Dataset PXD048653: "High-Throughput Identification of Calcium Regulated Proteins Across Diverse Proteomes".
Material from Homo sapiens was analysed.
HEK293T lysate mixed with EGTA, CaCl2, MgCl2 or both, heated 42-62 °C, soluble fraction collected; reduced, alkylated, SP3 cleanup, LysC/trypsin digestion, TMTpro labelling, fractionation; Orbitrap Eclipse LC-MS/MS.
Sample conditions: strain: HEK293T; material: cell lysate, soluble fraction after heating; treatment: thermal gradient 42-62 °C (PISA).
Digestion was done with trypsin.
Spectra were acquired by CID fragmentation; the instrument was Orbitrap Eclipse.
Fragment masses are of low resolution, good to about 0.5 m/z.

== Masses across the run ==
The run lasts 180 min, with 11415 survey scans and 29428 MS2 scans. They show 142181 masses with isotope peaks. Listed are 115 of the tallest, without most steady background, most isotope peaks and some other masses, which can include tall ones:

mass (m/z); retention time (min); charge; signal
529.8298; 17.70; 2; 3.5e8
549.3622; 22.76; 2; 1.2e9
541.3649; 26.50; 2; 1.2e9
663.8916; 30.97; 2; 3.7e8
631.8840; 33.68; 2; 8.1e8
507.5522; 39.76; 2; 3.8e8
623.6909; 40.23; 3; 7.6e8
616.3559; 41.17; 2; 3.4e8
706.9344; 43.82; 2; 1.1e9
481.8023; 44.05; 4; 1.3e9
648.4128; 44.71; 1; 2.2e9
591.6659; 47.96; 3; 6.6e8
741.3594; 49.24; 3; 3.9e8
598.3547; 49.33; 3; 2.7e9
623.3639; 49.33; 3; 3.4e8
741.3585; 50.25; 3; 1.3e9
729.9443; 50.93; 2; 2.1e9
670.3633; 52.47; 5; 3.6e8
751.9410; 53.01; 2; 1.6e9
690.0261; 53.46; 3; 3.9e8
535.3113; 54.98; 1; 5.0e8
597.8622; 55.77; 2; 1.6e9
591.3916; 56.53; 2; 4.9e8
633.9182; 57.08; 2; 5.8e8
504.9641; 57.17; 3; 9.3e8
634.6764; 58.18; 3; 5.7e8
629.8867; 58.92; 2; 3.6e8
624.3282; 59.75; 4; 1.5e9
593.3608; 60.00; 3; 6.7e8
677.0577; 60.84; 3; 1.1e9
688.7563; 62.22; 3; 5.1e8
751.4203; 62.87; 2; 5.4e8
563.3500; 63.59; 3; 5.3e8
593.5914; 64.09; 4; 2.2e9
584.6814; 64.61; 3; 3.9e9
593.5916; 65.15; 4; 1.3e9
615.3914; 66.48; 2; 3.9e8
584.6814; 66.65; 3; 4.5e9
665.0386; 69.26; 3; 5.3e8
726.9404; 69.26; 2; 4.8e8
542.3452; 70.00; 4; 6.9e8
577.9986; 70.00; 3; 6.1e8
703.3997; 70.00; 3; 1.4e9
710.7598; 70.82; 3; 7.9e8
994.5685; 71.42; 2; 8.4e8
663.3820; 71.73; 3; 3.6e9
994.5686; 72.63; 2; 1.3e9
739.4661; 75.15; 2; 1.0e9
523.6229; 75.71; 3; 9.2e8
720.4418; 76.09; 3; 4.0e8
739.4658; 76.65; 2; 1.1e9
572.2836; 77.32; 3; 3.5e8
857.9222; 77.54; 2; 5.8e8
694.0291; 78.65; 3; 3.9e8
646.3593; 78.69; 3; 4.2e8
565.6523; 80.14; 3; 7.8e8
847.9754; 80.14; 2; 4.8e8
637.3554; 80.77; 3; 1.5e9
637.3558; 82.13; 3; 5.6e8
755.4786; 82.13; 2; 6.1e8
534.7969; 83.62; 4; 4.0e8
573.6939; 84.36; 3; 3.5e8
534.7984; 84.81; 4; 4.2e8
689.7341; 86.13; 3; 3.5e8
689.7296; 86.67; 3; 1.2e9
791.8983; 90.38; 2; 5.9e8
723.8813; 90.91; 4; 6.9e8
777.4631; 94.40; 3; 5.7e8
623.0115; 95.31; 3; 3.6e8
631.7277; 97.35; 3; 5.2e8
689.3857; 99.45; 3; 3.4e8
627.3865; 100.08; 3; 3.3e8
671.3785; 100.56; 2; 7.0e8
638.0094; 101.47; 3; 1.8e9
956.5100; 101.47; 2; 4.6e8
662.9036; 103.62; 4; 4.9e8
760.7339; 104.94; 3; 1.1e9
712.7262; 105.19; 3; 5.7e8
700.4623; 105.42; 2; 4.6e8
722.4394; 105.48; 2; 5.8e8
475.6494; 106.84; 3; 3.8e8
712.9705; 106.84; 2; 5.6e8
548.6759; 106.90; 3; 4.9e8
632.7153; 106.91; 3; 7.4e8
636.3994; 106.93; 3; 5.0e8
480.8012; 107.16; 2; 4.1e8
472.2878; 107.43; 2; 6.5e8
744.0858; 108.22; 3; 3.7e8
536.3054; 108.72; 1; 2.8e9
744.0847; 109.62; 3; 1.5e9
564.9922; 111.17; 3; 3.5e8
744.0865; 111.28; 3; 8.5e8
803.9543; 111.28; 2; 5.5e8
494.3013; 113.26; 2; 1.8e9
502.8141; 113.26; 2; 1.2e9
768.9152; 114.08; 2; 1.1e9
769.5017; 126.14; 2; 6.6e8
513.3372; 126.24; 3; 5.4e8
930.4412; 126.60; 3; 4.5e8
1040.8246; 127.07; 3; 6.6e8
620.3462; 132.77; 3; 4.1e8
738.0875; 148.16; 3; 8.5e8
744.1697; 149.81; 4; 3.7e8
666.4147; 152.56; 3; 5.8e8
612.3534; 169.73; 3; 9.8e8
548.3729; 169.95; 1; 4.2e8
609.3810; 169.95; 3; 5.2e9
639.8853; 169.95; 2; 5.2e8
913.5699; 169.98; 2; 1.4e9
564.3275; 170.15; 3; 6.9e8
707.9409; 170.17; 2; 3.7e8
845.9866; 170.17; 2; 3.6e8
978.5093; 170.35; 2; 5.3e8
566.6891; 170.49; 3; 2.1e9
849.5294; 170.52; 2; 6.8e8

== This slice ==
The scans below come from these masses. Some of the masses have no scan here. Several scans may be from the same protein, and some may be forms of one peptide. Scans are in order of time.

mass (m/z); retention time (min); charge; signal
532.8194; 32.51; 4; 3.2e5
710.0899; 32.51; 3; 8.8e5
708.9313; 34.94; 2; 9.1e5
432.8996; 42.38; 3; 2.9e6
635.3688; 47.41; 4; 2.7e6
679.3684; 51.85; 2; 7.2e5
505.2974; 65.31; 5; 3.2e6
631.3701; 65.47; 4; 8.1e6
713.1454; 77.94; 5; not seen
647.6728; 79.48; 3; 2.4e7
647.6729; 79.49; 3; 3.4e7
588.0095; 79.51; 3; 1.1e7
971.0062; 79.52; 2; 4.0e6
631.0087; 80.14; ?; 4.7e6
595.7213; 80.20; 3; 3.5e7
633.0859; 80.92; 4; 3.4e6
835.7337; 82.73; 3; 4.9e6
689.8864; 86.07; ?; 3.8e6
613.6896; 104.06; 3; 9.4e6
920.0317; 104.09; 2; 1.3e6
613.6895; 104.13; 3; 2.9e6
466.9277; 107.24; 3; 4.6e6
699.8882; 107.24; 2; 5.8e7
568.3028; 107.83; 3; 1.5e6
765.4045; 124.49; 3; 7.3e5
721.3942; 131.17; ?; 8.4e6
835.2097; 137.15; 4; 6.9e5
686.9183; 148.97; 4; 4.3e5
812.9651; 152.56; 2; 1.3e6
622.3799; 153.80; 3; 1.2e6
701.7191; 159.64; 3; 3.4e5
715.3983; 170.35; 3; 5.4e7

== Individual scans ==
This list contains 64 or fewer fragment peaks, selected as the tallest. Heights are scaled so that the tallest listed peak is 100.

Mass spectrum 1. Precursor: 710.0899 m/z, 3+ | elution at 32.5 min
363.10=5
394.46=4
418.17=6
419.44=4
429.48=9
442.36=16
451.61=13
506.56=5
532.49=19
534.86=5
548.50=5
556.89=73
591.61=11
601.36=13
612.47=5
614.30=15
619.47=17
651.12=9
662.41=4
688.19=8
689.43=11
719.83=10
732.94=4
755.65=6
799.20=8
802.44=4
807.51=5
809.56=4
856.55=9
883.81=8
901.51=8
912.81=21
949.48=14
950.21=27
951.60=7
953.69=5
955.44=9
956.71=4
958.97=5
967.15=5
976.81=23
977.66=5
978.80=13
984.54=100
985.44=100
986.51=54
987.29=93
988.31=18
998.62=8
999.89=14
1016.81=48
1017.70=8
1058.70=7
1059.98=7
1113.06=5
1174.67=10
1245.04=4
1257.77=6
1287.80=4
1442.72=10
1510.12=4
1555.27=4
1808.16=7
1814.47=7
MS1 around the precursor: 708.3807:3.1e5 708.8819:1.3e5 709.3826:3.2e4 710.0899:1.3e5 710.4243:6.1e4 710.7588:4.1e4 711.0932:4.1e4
Top hit: [TMTpro]-GGLSPANDTGAK[TMTpro]K[TMTpro]
Confidence: near certain, 99%
Could also be: none close
Protein: Glycylpeptide N-tetradecanoyltransferase 1 (NMT1, P30419)
Peaks accounted for: 883.81 = y2, 506.56 = y4++, 1113.06 = y5, 556.89 = y5++, 1510.12 = y9, 755.65 = y9++, 799.20 = y10++, 419.44 = b2, 532.49 = b3, 619.47 = b4, 394.46 = b6++, 901.51 = b7, 1016.81 = b8, 1174.67 = b10, 601.36 = b4-H2O, 998.62 = b8-H2O, 591.61 = a4, 451.61 = b7++ or y1, 614.30 = y6++ or b11-H2O++, 1017.70 = b8 13C

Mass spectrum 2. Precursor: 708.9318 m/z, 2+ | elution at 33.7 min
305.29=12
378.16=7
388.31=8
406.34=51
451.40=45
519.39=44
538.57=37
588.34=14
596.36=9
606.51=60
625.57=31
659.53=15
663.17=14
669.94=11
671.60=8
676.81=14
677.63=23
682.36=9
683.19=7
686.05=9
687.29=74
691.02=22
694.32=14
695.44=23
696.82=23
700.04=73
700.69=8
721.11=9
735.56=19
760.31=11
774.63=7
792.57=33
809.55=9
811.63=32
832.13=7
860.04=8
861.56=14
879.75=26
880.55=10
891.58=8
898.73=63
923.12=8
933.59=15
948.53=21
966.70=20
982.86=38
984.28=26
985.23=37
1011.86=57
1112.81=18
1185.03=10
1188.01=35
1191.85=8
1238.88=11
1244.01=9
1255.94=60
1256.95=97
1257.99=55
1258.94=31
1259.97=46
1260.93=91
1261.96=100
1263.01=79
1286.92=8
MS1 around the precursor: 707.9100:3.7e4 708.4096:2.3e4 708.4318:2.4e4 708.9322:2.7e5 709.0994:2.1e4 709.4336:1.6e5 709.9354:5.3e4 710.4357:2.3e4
Top hit: [TMTpro]-TISVSSSK[TMTpro]
Confidence: near certain, 99%
Could also be: none close
Protein: Formin-binding protein 4 (FNBP4, Q8N3X1)
Peaks accounted for: 451.40 = y1, 538.57 = y2, 625.57 = y3, 811.63 = y5, 898.73 = y6, 1011.86 = y7, 406.34 = b1, 519.39 = b2, 606.51 = b3, 792.57 = b5, 879.75 = b6, 966.70 = b7, 695.44 = y4-NH3, 588.34 = b3-H2O, 774.63 = b5-H2O, 861.56 = b6-H2O, 948.53 = b7-H2O, 378.16 = a1, 677.63 = a4, 700.04 = p-H2O++

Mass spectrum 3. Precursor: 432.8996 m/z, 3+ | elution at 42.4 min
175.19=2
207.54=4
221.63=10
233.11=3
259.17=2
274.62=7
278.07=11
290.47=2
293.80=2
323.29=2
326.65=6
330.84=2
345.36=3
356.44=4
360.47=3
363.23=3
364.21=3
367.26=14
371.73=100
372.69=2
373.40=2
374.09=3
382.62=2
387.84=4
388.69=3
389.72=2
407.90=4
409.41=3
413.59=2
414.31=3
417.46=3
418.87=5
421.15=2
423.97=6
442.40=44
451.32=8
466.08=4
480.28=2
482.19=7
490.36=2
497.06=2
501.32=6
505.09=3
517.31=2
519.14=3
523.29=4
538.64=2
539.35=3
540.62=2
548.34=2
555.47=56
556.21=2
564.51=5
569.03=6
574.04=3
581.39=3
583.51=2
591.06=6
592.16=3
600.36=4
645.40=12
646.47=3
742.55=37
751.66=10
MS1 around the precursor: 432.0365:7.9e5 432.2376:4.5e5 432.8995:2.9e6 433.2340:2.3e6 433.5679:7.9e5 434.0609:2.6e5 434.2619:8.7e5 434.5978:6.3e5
Top hit: [TMTpro]-HLPYFC[Carbamidomethyl]R
Confidence: very likely, 90%
Could also be: none close
Protein: Riboflavin kinase (RFK, Q969G6)
Peaks accounted for: 175.19 = y1, 645.40 = y4, 323.29 = y4++, 742.55 = y5, 371.73 = y5++, 442.40 = b1, 221.63 = b1++, 555.47 = b2, 278.07 = b2++, 646.47 = y4 13C

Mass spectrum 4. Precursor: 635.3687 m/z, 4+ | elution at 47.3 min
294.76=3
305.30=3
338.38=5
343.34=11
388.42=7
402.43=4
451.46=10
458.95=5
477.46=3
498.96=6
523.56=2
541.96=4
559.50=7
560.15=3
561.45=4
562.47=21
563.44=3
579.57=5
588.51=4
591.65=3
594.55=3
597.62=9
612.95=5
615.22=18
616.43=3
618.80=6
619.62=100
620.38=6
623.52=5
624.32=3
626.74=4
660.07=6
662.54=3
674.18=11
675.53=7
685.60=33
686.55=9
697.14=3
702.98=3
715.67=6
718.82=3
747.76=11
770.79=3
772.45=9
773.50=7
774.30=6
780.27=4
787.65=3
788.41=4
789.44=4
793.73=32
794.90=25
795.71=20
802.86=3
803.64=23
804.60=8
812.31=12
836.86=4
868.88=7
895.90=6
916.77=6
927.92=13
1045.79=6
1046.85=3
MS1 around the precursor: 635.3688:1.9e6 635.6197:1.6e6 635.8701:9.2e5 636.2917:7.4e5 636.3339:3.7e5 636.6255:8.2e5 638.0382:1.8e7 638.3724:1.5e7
Top hit: [TMTpro]-AADLQLEM[Oxidation]TQK[TMTpro]PHK[TMTpro]
Confidence: near certain, 99%
Could also be: none close
Protein: Branched-chain-amino-acid aminotransferase, mitochondrial (BCAT2, O15382)
Peaks accounted for: 451.46 = y1, 588.51 = y2, 685.60 = y3, 343.34 = y3++, 674.18 = y6++, 747.76 = y7++, 812.31 = y8++, 562.47 = b3, 675.53 = b4, 803.64 = b5, 916.77 = b6, 1045.79 = b7, 927.92 = b11++, 563.44 = b3 13C, 686.55 = y3 13C, 804.60 = b5 13C

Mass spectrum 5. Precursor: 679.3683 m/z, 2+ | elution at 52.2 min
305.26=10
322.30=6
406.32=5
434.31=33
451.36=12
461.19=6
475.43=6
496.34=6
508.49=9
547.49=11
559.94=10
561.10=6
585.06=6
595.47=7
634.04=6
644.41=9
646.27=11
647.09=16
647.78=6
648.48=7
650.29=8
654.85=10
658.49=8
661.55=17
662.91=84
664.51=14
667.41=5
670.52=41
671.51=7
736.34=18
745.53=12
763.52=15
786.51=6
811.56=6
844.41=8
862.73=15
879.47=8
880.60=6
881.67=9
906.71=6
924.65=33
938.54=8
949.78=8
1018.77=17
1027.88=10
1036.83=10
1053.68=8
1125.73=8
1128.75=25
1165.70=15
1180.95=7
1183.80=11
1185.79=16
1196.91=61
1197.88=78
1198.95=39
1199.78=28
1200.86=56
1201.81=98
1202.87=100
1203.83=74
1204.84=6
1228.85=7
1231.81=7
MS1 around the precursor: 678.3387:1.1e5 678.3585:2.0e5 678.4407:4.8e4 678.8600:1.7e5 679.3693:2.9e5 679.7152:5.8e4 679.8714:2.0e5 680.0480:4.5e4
Top hit: [TMTpro]-ELESVSSFR
Confidence: near certain, 99%
Could also be: none close
Protein: Phosphatidylinositol-3,5-bisphosphate 3-phosphatase MTMR3 (MTMR3, Q13615)
Peaks accounted for: 322.30 = y2, 496.34 = y4, 595.47 = y5, 811.56 = y7, 924.65 = y8, 434.31 = b1, 547.49 = b2, 763.52 = b4, 862.73 = b5, 949.78 = b6, 1183.80 = b8, 305.26 = y2-NH3, 664.51 = y6-H2O, 906.71 = y8-H2O, 658.49 = b3-H2O, 745.53 = b4-H2O, 1165.70 = b8-H2O, 648.48 = a3, 670.52 = p-H2O++

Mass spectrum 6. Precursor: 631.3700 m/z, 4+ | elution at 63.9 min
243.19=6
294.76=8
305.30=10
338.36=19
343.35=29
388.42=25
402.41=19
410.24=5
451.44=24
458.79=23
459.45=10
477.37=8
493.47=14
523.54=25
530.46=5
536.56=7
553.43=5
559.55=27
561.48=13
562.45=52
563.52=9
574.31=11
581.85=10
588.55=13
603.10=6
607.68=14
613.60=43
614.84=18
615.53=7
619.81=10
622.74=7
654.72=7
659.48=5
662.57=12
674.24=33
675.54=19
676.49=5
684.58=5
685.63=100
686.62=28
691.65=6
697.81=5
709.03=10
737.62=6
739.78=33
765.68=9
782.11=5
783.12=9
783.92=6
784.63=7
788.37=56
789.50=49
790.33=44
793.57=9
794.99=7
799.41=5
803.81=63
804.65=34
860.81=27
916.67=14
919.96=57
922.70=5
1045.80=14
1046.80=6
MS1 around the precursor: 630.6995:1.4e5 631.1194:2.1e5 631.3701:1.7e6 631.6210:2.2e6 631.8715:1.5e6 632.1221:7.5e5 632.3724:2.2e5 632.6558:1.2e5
Compared with scan 4, this peptide measures about 15.99 Da lighter. Shared peaks include that scan's b4, b6, b7, y1, y2, y3, y3++ and y6++. Shifted by that mass, divided by the ion's charge: that scan's b11++ to 919.96, y7++ to 739.78.
Top hit: [TMTpro]-AADLQLEMTQK[TMTpro]PHK[TMTpro]
Confidence: near certain, 99%
Could also be: none close
Protein: Branched-chain-amino-acid aminotransferase, mitochondrial (BCAT2, O15382)
Peaks accounted for: 451.44 = y1, 588.55 = y2, 294.76 = y2++, 685.63 = y3, 343.35 = y3++, 559.55 = y4++, 674.24 = y6++, 739.78 = y7++, 493.47 = y7+++, 860.81 = y9++, 574.31 = y9+++, 562.45 = b3, 675.54 = b4, 338.36 = b4++, 402.41 = b5++, 916.67 = b6, 1045.80 = b7, 523.54 = b7++, 919.96 = b11++, 563.52 = b3 13C, 676.49 = b4 13C, 686.62 = y3 13C, 1046.80 = b7 13C

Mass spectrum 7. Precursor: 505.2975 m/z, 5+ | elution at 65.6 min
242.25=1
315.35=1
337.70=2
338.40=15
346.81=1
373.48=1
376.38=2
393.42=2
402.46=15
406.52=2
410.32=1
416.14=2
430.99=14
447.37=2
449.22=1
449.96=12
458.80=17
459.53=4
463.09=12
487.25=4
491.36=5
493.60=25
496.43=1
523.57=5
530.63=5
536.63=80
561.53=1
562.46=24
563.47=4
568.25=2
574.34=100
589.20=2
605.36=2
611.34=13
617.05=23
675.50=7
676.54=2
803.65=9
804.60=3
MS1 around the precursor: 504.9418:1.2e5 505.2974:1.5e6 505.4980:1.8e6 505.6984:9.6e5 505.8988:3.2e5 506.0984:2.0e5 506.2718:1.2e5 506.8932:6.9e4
The same neutral mass as scan 6, at another charge, but 2 min later. Shared peaks include scan 6's b3, b4, b4++, b5++, b7++, y7+++ and y9+++.
Top hit: [TMTpro]-AADLQLEMTQK[TMTpro]PHK[TMTpro]
Confidence: near certain, 99%
Could also be: none close
Protein: Branched-chain-amino-acid aminotransferase, mitochondrial (BCAT2, O15382)
Peaks accounted for: 493.60 = y7+++, 536.63 = y8+++, 574.34 = y9+++, 617.05 = y10+++, 376.38 = b1, 447.37 = b2, 562.46 = b3, 675.50 = b4, 338.40 = b4++, 803.65 = b5, 402.46 = b5++, 523.57 = b7++, 589.20 = b8++, 563.47 = b3 13C, 676.54 = b4 13C, 804.60 = b5 13C

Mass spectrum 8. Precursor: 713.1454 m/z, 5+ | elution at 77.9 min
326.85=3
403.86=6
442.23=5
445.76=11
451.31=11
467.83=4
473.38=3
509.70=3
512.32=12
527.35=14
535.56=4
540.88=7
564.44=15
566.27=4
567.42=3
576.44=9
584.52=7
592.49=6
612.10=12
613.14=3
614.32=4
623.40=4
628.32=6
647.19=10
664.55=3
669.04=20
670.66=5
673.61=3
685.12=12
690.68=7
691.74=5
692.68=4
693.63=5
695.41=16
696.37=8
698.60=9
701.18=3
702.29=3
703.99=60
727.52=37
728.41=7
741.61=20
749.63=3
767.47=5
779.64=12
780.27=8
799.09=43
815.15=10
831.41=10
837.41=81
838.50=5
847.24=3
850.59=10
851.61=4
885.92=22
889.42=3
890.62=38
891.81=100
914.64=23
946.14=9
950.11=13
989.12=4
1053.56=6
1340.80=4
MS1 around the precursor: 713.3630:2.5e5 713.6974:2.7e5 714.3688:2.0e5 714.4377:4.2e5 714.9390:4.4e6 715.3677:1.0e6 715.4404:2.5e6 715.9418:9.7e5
Top hit: [TMTpro]-VC[Carbamidomethyl]YYYDGDIGNYYYGQGHPMK[TMTpro]PHR
Confidence: near certain, 99%
Could also be: none close
Protein: Histone deacetylase 2 (HDAC2, Q92769)
Peaks accounted for: 535.56 = y6++, 685.12 = y14+++, 703.99 = y15+++, 741.61 = y16+++, 799.09 = y18+++, 837.41 = y19+++, 891.81 = y20+++, 946.14 = y21+++, 564.44 = b2, 727.52 = b3, 890.62 = b4, 1053.56 = b5, 527.35 = b5++, 1340.80 = b8, 728.41 = b3 13C

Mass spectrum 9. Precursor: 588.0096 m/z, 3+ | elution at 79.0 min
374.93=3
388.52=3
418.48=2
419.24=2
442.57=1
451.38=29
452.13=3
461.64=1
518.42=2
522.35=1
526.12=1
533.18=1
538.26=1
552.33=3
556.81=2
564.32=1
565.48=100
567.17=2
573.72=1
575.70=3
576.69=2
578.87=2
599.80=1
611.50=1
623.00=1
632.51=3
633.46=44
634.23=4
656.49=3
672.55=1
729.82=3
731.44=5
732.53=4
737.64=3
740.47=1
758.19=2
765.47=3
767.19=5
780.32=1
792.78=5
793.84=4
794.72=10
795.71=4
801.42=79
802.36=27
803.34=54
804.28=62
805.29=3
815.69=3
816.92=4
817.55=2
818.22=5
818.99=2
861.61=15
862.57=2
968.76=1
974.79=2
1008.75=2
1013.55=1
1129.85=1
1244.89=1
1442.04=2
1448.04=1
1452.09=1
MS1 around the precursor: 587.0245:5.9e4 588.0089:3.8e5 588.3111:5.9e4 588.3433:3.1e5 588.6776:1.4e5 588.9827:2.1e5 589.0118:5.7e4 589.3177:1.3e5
Top hit: [TMTpro]-NVDVEFFK[TMTpro]R
Confidence: near certain, 99%
Could also be: none close
Protein: Microtubule-associated protein 1B (MAP1B, P46821)
Peaks accounted for: 451.38 = y4++, 565.48 = y6++, 419.24 = b1, 633.46 = b3, 861.61 = b5, 794.72 = b8++, 737.64 = y3-NH3, 862.57 = b5 13C

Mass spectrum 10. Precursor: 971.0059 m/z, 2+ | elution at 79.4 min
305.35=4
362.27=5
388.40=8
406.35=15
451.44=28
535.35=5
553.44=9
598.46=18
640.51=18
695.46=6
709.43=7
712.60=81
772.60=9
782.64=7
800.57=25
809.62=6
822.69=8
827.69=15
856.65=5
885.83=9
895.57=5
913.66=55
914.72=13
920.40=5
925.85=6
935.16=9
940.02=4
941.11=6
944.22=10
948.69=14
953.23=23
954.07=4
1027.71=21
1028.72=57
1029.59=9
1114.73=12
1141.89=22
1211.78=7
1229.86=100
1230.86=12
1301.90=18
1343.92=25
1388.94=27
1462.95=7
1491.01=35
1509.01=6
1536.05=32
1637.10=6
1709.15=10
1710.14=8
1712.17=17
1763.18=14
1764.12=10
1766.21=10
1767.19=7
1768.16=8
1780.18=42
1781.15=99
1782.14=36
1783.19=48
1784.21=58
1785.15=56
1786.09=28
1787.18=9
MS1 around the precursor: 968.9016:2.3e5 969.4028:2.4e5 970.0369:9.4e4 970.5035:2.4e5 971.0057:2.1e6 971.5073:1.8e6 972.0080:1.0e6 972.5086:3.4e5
Top hit: [TMTpro]-TFSC[Carbamidomethyl]LGGSDNFK[TMTpro]
Confidence: near certain, 99%
Could also be: none close
Protein: Prostaglandin E synthase 3 (PTGES3, Q15185)
Peaks accounted for: 451.44 = y1, 598.46 = y2, 712.60 = y3, 827.69 = y4, 1028.72 = y7, 1141.89 = y8, 1301.90 = y9, 1388.94 = y10, 1536.05 = y11, 406.35 = b1, 553.44 = b2, 640.51 = b3, 800.57 = b4, 913.66 = b5, 1027.71 = b7, 1114.73 = b8, 1229.86 = b9, 1343.92 = b10, 1491.01 = b11, 809.62 = y4-H2O, 535.35 = b2-H2O, 782.64 = b4-H2O, 895.57 = b5-H2O, 1211.78 = b9-H2O, 772.60 = a4, 885.83 = a5, 1462.95 = a11, 1029.59 = y7 13C, 1230.86 = b9 13C

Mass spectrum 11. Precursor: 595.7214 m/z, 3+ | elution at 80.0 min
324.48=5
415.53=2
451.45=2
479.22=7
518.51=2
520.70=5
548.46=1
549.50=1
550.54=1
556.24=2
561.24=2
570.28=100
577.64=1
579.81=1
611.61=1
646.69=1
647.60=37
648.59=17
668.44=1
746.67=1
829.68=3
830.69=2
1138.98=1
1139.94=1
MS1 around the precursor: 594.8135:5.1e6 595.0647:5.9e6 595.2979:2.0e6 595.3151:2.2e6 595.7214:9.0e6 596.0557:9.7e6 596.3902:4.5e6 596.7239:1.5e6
Top hit: K[TMTpro]GPELPLVPVK[TMTpro]
Confidence: very likely, 90%
Could also be: [TMTpro]-KGPELPLVPVK[TMTpro] - long shot, 5%
Protein: U5 small nuclear ribonucleoprotein 40 kDa protein (SNRNP40, Q96DI7)
Fragments explained for the first candidate: 451.45 = y1, 647.60 = y3, 324.48 = y3++, 746.67 = y4, 479.22 = y6++, 829.68 = b5, 415.53 = b5++, 520.70 = b7++, 570.28 = b8++, 830.69 = b5 13C

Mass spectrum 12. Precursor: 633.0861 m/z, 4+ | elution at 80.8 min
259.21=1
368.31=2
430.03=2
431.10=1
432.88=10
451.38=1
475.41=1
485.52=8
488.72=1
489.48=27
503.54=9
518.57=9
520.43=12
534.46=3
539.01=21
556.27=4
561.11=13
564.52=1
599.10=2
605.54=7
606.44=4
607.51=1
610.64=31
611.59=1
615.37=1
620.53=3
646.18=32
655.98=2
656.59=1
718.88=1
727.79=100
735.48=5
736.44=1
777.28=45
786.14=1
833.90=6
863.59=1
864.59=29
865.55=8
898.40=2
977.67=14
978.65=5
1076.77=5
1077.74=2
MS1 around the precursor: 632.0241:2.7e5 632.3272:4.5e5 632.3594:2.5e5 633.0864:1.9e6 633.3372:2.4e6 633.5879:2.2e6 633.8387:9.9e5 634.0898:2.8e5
Top hit: [TMTpro]-DGEEEIVYAVDFNHK[TMTpro]R
Confidence: near certain, 99%
Could also be: none close
Protein: Cleavage and polyadenylation specificity factor subunit 2 (CPSF2, Q9P2I0)
Peaks accounted for: 503.54 = y5++, 561.11 = y6++, 610.64 = y7++, 646.18 = y8++, 727.79 = y9++, 485.52 = y9+++, 777.28 = y10++, 518.57 = y10+++, 833.90 = y11++, 556.27 = y11+++, 735.48 = b4, 864.59 = b5, 432.88 = b5++, 977.67 = b6, 489.48 = b6++, 1076.77 = b7, 539.01 = b7++, 620.53 = b8++, 655.98 = b9++, 736.44 = b4 13C, 865.55 = b5 13C, 978.65 = b6 13C, 1077.74 = b7 13C

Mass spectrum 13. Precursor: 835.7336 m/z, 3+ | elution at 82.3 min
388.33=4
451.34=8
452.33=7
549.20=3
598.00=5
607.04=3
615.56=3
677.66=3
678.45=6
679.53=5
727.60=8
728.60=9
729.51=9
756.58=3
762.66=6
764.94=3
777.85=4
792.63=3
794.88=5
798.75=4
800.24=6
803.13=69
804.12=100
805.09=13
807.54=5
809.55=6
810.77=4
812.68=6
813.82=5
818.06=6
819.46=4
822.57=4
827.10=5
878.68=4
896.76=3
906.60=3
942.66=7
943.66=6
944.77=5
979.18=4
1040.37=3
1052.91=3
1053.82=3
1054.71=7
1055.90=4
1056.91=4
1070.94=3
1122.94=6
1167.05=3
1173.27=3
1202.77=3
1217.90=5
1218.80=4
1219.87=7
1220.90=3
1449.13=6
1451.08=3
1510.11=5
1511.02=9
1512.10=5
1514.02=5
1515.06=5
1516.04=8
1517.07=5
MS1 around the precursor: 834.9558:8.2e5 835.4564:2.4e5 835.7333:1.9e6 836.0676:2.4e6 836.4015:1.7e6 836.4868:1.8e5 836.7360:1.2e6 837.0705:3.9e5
Top hit: [TMTpro]-ASATC[Carbamidomethyl]SSATAAASSGLEEWTSR
Confidence: toss-up, 60%
Could also be: none close
Protein: OTU domain-containing protein 5 (OTUD5, Q96G74), if the peptide is right
Peaks accounted for: 549.20 = y4, 807.54 = y6, 1040.37 = b8, 764.94 = b14++

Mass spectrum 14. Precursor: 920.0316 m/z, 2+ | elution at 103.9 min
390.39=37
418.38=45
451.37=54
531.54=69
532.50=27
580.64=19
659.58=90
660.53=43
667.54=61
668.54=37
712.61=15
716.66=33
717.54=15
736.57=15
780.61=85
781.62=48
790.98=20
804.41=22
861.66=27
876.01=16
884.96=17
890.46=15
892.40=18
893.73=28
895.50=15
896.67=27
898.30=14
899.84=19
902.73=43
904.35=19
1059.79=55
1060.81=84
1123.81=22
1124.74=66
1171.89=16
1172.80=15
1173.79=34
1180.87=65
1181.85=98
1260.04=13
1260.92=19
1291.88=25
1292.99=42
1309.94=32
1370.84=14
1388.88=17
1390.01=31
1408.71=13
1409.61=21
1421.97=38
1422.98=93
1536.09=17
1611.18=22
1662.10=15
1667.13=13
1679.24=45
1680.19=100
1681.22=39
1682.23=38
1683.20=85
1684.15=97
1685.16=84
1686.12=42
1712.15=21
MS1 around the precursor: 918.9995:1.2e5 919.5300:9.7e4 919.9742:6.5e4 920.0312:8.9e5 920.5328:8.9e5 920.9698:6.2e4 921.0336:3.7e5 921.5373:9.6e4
Top hit: [TMTpro]-LLQGPMDISEK[TMTpro]
Confidence: near certain, 99%
Could also be: none close
Protein: tRNA endonuclease ANKZF1 (ANKZF1, Q9H8Y5)
Peaks accounted for: 451.37 = y1, 580.64 = y2, 667.54 = y3, 780.61 = y4, 895.50 = y5, 1123.81 = y7, 1180.87 = y8, 1421.97 = y10, 418.38 = b1, 531.54 = b2, 659.58 = b3, 716.66 = b4, 1059.79 = b7, 1260.04 = b9, 1388.88 = b10, 1291.88 = y9-NH3, 1370.84 = b10-H2O, 390.39 = a1, 532.50 = b2 13C, 660.53 = b3 13C, 717.54 = b4 13C, 781.62 = y4 13C

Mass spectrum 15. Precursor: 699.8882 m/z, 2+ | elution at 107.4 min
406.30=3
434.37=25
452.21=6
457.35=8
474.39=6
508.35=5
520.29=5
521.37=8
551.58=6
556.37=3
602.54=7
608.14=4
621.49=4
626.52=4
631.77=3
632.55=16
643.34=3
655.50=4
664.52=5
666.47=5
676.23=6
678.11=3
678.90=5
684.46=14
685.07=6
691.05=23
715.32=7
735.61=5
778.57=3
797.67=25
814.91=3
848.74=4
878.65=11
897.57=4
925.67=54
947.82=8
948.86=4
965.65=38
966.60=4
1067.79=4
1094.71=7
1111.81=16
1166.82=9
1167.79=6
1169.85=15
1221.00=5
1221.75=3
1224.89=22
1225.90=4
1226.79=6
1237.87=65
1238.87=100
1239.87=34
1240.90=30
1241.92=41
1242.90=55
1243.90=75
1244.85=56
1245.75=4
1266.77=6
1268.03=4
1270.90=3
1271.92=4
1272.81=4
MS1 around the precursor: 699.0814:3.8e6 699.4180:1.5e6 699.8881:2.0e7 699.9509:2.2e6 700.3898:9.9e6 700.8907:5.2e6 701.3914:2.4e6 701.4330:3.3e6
Top hit: [TMTpro]-ESYLQWLR
Confidence: near certain, 99%
Could also be: none close
Protein: OTU domain-containing protein 5 (OTUD5, Q96G74)
Peaks accounted for: 474.39 = y3, 602.54 = y4, 878.65 = y6, 965.65 = y7, 434.37 = b1, 521.37 = b2, 684.46 = b3, 797.67 = b4, 925.67 = b5, 1111.81 = b6, 1224.89 = b7, 457.35 = y3-NH3, 666.47 = b3-H2O, 1094.71 = b6-NH3, 406.30 = a1, 691.05 = p-H2O++, 966.60 = y7 13C, 1225.90 = b7 13C

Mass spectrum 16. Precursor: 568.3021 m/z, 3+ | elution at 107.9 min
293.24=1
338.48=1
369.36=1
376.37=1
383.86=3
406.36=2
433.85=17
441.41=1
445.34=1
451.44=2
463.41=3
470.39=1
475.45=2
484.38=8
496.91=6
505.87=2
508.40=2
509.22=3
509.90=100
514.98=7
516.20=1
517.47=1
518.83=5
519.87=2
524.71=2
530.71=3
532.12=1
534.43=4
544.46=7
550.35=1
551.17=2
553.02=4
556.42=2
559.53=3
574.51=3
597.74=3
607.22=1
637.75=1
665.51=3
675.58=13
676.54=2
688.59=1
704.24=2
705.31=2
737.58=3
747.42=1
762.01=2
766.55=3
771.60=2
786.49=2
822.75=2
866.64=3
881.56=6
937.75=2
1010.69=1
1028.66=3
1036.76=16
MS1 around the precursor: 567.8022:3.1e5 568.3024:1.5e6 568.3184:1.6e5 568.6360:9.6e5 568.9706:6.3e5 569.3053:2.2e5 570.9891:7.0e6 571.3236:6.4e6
Top hit: [TMTpro]-ASVLFDTMQHHL
Confidence: near certain, 99%
Could also be: none close
Protein: Microtubule-associated protein 1B (MAP1B, P46821)
Peaks accounted for: 534.43 = y4, 665.51 = y5, 766.55 = y6, 383.86 = y6++, 881.56 = y7, 1028.66 = y8, 514.98 = y8++, 463.41 = b2, 675.58 = b4, 505.87 = y8-H2O++, 544.46 = b3-H2O, 676.54 = b4 13C

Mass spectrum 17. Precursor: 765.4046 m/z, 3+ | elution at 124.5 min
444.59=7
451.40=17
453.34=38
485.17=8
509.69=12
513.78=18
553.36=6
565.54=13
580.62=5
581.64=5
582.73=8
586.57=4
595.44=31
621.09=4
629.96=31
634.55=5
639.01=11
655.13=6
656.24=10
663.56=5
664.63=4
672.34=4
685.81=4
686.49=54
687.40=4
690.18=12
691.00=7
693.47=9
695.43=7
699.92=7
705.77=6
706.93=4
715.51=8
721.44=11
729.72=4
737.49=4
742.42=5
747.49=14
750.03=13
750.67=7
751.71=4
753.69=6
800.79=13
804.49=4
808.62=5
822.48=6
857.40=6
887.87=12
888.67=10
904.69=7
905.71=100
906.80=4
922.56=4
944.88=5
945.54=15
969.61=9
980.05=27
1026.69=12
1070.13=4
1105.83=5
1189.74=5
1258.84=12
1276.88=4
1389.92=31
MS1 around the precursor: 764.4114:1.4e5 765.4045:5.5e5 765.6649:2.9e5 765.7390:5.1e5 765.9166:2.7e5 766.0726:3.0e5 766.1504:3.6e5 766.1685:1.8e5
Top hit: [TMTpro]-TDLMGFGYSLPDQNK[TMTpro]
Confidence: near certain, 99%
Could also be: none close
Protein: Roundabout homolog 2 (ROBO2, Q9HCK4)
Peaks accounted for: 451.40 = y1, 565.54 = y2, 693.47 = y3, 808.62 = y4, 905.71 = y5, 453.34 = y5++, 1105.83 = y7, 553.36 = y7++, 663.56 = y9++, 887.87 = y13++, 634.55 = b3, 822.48 = b5, 969.61 = b6, 1026.69 = b7, 513.78 = b7++, 1189.74 = b8, 595.44 = b8++, 1276.88 = b9, 639.01 = b9++, 1389.92 = b10, 922.56 = b14++, 747.49 = b4-H2O, 804.49 = b5-H2O, 1258.84 = b9-H2O, 629.96 = b9-H2O++, 686.49 = b10-H2O++, 906.80 = y5 13C

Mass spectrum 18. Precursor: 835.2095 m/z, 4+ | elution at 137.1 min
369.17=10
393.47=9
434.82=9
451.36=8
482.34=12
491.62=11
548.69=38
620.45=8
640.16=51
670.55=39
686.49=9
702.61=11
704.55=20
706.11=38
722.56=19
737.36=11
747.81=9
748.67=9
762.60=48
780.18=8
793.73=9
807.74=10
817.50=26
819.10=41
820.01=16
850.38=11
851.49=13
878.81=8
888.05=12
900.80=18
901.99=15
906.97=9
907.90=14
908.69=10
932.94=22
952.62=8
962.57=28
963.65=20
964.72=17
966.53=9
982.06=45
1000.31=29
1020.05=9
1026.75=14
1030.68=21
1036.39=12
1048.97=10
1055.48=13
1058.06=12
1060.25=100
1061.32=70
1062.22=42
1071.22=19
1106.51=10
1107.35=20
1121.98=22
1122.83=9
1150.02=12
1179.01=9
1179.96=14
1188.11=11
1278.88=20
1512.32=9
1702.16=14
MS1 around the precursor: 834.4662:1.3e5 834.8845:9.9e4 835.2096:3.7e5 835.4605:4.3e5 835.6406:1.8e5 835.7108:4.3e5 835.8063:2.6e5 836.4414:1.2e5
Top hit: [TMTpro]-K[TMTpro]MIDAGDALIYMEPEK[TMTpro]QVMSR
Confidence: near certain, 99%
Could also be: none close
Protein: Leucine--tRNA ligase, cytoplasmic (LARS1, Q9P2J5)
Peaks accounted for: 620.45 = y5, 1278.88 = y8, 640.16 = y8++, 704.55 = y9++, 907.90 = y12++, 1000.31 = y14++, 1121.98 = y17++, 1179.01 = y18++, 737.36 = b1, 369.17 = b1++, 434.82 = b2++, 491.62 = b3++, 548.69 = b4++, 670.55 = b7++, 706.11 = b8++, 762.60 = b9++, 819.10 = b10++, 900.80 = b11++, 966.53 = b12++, 1030.68 = b13++, 906.97 = b16+++, 1055.48 = b20+++, 851.49 = y11++ or b2-NH3

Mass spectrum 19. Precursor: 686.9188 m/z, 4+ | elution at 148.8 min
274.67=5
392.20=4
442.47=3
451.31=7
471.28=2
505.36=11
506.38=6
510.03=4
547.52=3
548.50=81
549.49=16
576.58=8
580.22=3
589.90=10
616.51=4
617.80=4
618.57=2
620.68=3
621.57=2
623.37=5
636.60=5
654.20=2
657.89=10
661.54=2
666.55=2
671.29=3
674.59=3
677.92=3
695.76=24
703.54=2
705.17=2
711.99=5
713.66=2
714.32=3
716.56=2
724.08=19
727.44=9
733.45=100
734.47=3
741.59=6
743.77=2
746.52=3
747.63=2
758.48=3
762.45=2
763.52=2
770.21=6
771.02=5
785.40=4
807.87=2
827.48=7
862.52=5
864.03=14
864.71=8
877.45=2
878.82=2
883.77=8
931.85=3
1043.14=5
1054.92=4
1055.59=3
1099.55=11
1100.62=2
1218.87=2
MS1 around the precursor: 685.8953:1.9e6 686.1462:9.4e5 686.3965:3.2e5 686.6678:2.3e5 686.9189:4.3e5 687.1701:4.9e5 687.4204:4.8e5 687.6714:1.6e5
Top hit: no peptide assigned

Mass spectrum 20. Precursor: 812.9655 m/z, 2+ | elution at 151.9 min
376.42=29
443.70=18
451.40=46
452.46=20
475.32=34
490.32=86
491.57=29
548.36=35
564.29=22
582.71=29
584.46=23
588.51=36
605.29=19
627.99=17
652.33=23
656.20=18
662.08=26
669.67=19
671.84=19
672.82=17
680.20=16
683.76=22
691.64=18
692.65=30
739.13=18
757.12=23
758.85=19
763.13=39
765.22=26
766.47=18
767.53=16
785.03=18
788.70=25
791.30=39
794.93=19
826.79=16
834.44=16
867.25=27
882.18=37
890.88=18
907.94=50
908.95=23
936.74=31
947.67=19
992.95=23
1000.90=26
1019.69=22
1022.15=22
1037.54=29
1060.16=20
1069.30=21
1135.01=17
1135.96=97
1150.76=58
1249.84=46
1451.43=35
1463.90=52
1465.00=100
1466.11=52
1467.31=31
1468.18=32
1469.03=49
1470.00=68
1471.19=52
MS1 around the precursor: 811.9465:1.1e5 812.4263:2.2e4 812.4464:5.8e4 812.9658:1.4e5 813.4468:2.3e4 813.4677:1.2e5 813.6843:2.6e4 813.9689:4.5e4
Top hit: [TMTpro]-AVLTFALDSVER
Confidence: near certain, 99%
Could also be: none close
Protein: Exosome complex component RRP46 (EXOSC5, Q9NQT4)
Peaks accounted for: 490.32 = y4, 605.29 = y5, 936.74 = y8, 1037.54 = y9, 1150.76 = y10, 1249.84 = y11, 376.42 = b1, 475.32 = b2, 588.51 = b3, 907.94 = b6, 1135.96 = b8, 1019.69 = y9-H2O, 908.95 = b6 13C

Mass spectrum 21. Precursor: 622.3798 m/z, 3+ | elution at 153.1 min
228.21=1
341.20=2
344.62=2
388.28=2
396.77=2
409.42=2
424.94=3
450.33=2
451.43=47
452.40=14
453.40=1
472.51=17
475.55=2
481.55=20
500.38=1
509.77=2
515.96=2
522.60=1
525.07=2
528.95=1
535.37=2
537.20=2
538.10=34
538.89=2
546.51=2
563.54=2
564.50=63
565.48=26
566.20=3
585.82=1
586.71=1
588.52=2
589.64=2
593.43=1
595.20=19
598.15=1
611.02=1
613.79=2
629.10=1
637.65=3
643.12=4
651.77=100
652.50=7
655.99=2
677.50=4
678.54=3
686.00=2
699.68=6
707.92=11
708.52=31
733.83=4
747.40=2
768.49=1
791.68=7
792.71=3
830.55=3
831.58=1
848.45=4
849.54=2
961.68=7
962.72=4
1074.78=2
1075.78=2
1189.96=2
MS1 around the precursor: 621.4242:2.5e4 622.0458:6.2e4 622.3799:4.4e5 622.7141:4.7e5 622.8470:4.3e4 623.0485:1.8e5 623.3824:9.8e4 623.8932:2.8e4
Top hit: [TMTpro]-ETPDTLLNILK[TMTpro]
Confidence: near certain, 99%
Could also be: none close
Protein: Serine/threonine-protein kinase Nek3 (NEK3, P51956)
Peaks accounted for: 451.43 = y1, 564.50 = y2, 677.50 = y3, 791.68 = y4, 535.37 = b2, 848.45 = b5, 424.94 = b5++, 961.68 = b6, 481.55 = b6++, 538.10 = b7++, 595.20 = b8++, 651.77 = b9++, 546.51 = y2-H2O, 830.55 = b5-H2O, 472.51 = b6-H2O++, 707.92 = b10++ or y10-H2O++, 452.40 = y1 13C, 565.48 = y2 13C, 792.71 = y4 13C, 831.58 = b5-H2O 13C, 849.54 = b5 13C, 962.72 = b6 13C

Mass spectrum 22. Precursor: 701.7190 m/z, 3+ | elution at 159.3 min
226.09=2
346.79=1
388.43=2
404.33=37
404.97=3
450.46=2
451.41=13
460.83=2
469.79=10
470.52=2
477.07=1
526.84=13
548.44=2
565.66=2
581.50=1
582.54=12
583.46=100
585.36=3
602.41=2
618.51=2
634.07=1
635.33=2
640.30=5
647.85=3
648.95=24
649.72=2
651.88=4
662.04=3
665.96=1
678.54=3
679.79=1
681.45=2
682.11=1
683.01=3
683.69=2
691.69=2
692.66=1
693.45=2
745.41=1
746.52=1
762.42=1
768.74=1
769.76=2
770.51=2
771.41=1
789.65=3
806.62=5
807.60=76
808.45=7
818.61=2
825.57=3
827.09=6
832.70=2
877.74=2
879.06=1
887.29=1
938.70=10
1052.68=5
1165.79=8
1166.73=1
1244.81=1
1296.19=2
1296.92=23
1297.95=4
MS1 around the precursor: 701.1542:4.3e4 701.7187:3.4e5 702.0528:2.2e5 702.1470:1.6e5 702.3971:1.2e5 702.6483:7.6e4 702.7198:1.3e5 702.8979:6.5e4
Top hit: [TMTpro]-VGGC[Carbamidomethyl]FLNLMPQMK[TMTpro]
Confidence: near certain, 99%
Could also be: none close
Protein: Rho guanine nucleotide exchange factor 7 (ARHGEF7, Q14155)
Peaks accounted for: 451.41 = y1, 582.54 = y2, 807.60 = y4, 678.54 = b4, 825.57 = b5, 1052.68 = b7, 1296.92 = b9, 648.95 = b9++, 827.09 = b12++, 789.65 = y4-H2O, 404.33 = b1 or y4++, 469.79 = b6++ or y5++, 583.46 = y7++ or b8++, 938.70 = y5 or b6, 1165.79 = y7 or b8, 808.45 = y4 13C, 1297.95 = b9 13C

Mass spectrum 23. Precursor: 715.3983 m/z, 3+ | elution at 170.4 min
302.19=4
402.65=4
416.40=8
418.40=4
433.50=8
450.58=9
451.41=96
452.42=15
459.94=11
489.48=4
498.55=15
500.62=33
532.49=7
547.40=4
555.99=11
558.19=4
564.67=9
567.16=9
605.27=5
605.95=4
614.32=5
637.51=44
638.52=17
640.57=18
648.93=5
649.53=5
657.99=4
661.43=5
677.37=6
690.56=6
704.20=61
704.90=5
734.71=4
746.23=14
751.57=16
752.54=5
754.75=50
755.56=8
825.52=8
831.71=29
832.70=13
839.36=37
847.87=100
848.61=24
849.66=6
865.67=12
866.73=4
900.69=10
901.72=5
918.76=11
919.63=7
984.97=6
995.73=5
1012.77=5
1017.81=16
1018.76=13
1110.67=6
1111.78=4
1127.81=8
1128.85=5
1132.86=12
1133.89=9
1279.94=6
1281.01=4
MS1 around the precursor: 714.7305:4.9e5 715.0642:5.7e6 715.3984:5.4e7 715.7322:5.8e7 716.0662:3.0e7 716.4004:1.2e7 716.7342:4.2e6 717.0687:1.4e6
Top hit: [TMTpro]-LNWLSVDFNNWK[TMTpro]
Confidence: near certain, 99%
Could also be: none close
Protein: Prostaglandin E synthase 3 (PTGES3, Q15185)
Peaks accounted for: 451.41 = y1, 637.51 = y2, 751.57 = y3, 865.67 = y4, 1012.77 = y5, 1127.81 = y6, 564.67 = y6++, 418.40 = b1, 532.49 = b2, 831.71 = b4, 918.76 = b5, 459.94 = b5++, 1017.81 = b6, 1132.86 = b7, 567.16 = b7++, 1279.94 = b8, 640.57 = b8++, 754.75 = b10++, 847.87 = b11++, 848.61 = y4-NH3, 995.73 = y5-NH3, 900.69 = b5-H2O, 500.62 = b6-H2O++, 690.56 = a3, 452.42 = y1 13C, 638.52 = y2 13C, 752.54 = y3 13C, 832.70 = b4 13C, 849.66 = y4-NH3 13C, 866.73 = y4 13C, 919.63 = b5 13C, 1128.85 = y6 13C, 1133.89 = b7 13C, 1281.01 = b8 13C

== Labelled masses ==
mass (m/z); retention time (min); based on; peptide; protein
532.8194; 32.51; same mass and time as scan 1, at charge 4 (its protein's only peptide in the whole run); [TMTpro]-GGLSPANDTGAK[TMTpro]K[TMTpro]; NMT1 (rests on one peptide)
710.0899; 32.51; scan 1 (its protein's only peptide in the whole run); [TMTpro]-GGLSPANDTGAK[TMTpro]K[TMTpro]; NMT1 (rests on one peptide)
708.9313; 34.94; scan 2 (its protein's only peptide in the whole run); [TMTpro]-TISVSSSK[TMTpro]; FNBP4 (rests on one peptide)
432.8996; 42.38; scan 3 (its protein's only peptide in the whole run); [TMTpro]-HLPYFC[Carbamidomethyl]R; RFK (rests on one peptide)
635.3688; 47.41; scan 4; [TMTpro]-AADLQLEM[Oxidation]TQK[TMTpro]PHK[TMTpro]; BCAT2
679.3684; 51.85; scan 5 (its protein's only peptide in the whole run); [TMTpro]-ELESVSSFR; MTMR3 (rests on one peptide)
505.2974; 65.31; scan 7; [TMTpro]-AADLQLEMTQK[TMTpro]PHK[TMTpro]; BCAT2
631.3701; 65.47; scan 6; [TMTpro]-AADLQLEMTQK[TMTpro]PHK[TMTpro]; BCAT2
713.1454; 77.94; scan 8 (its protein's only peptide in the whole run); [TMTpro]-VC[Carbamidomethyl]YYYDGDIGNYYYGQGHPMK[TMTpro]PHR; HDAC2 (rests on one peptide)
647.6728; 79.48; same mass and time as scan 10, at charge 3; [TMTpro]-TFSC[Carbamidomethyl]LGGSDNFK[TMTpro]; PTGES3
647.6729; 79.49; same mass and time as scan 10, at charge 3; [TMTpro]-TFSC[Carbamidomethyl]LGGSDNFK[TMTpro]; PTGES3
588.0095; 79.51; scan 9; [TMTpro]-NVDVEFFK[TMTpro]R; MAP1B
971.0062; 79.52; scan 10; [TMTpro]-TFSC[Carbamidomethyl]LGGSDNFK[TMTpro]; PTGES3
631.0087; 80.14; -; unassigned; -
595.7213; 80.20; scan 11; K[TMTpro]GPELPLVPVK[TMTpro] (site uncertain); SNRNP40
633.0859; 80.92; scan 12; [TMTpro]-DGEEEIVYAVDFNHK[TMTpro]R; CPSF2
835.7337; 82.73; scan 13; [TMTpro]-ASATC[Carbamidomethyl]SSATAAASSGLEEWTSR (uncertain); OTUD5, if the peptide is right
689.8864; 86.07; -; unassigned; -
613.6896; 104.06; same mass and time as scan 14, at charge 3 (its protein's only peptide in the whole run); [TMTpro]-LLQGPMDISEK[TMTpro]; ANKZF1 (rests on one peptide)
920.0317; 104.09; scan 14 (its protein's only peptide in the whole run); [TMTpro]-LLQGPMDISEK[TMTpro]; ANKZF1 (rests on one peptide)
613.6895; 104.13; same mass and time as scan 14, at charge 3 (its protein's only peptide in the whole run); [TMTpro]-LLQGPMDISEK[TMTpro]; ANKZF1 (rests on one peptide)
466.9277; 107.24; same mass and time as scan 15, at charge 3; [TMTpro]-ESYLQWLR; OTUD5
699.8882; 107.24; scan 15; [TMTpro]-ESYLQWLR; OTUD5
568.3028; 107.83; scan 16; [TMTpro]-ASVLFDTMQHHL; MAP1B
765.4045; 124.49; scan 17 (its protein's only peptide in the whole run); [TMTpro]-TDLMGFGYSLPDQNK[TMTpro]; ROBO2 (rests on one peptide)
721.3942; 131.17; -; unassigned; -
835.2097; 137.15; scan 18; [TMTpro]-K[TMTpro]MIDAGDALIYMEPEK[TMTpro]QVMSR; LARS1
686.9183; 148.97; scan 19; unassigned; -
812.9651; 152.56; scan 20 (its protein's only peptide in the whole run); [TMTpro]-AVLTFALDSVER; EXOSC5 (rests on one peptide)
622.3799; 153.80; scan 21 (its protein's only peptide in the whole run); [TMTpro]-ETPDTLLNILK[TMTpro]; NEK3 (rests on one peptide)
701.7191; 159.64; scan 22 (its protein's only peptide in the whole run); [TMTpro]-VGGC[Carbamidomethyl]FLNLMPQMK[TMTpro]; ARHGEF7 (rests on one peptide)
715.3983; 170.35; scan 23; [TMTpro]-LNWLSVDFNNWK[TMTpro]; PTGES3

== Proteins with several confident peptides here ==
- Scans 9 and 16: 2 peptides of Microtubule-associated protein 1B (MAP1B, P46821). These scans cover residues 1834-1845 and 2371-2379 of its 2468 residues.
- Scans 10 and 23: 2 peptides of Prostaglandin E synthase 3 (PTGES3, Q15185). These scans cover residues 37-48 and 96-107 of its 160 residues.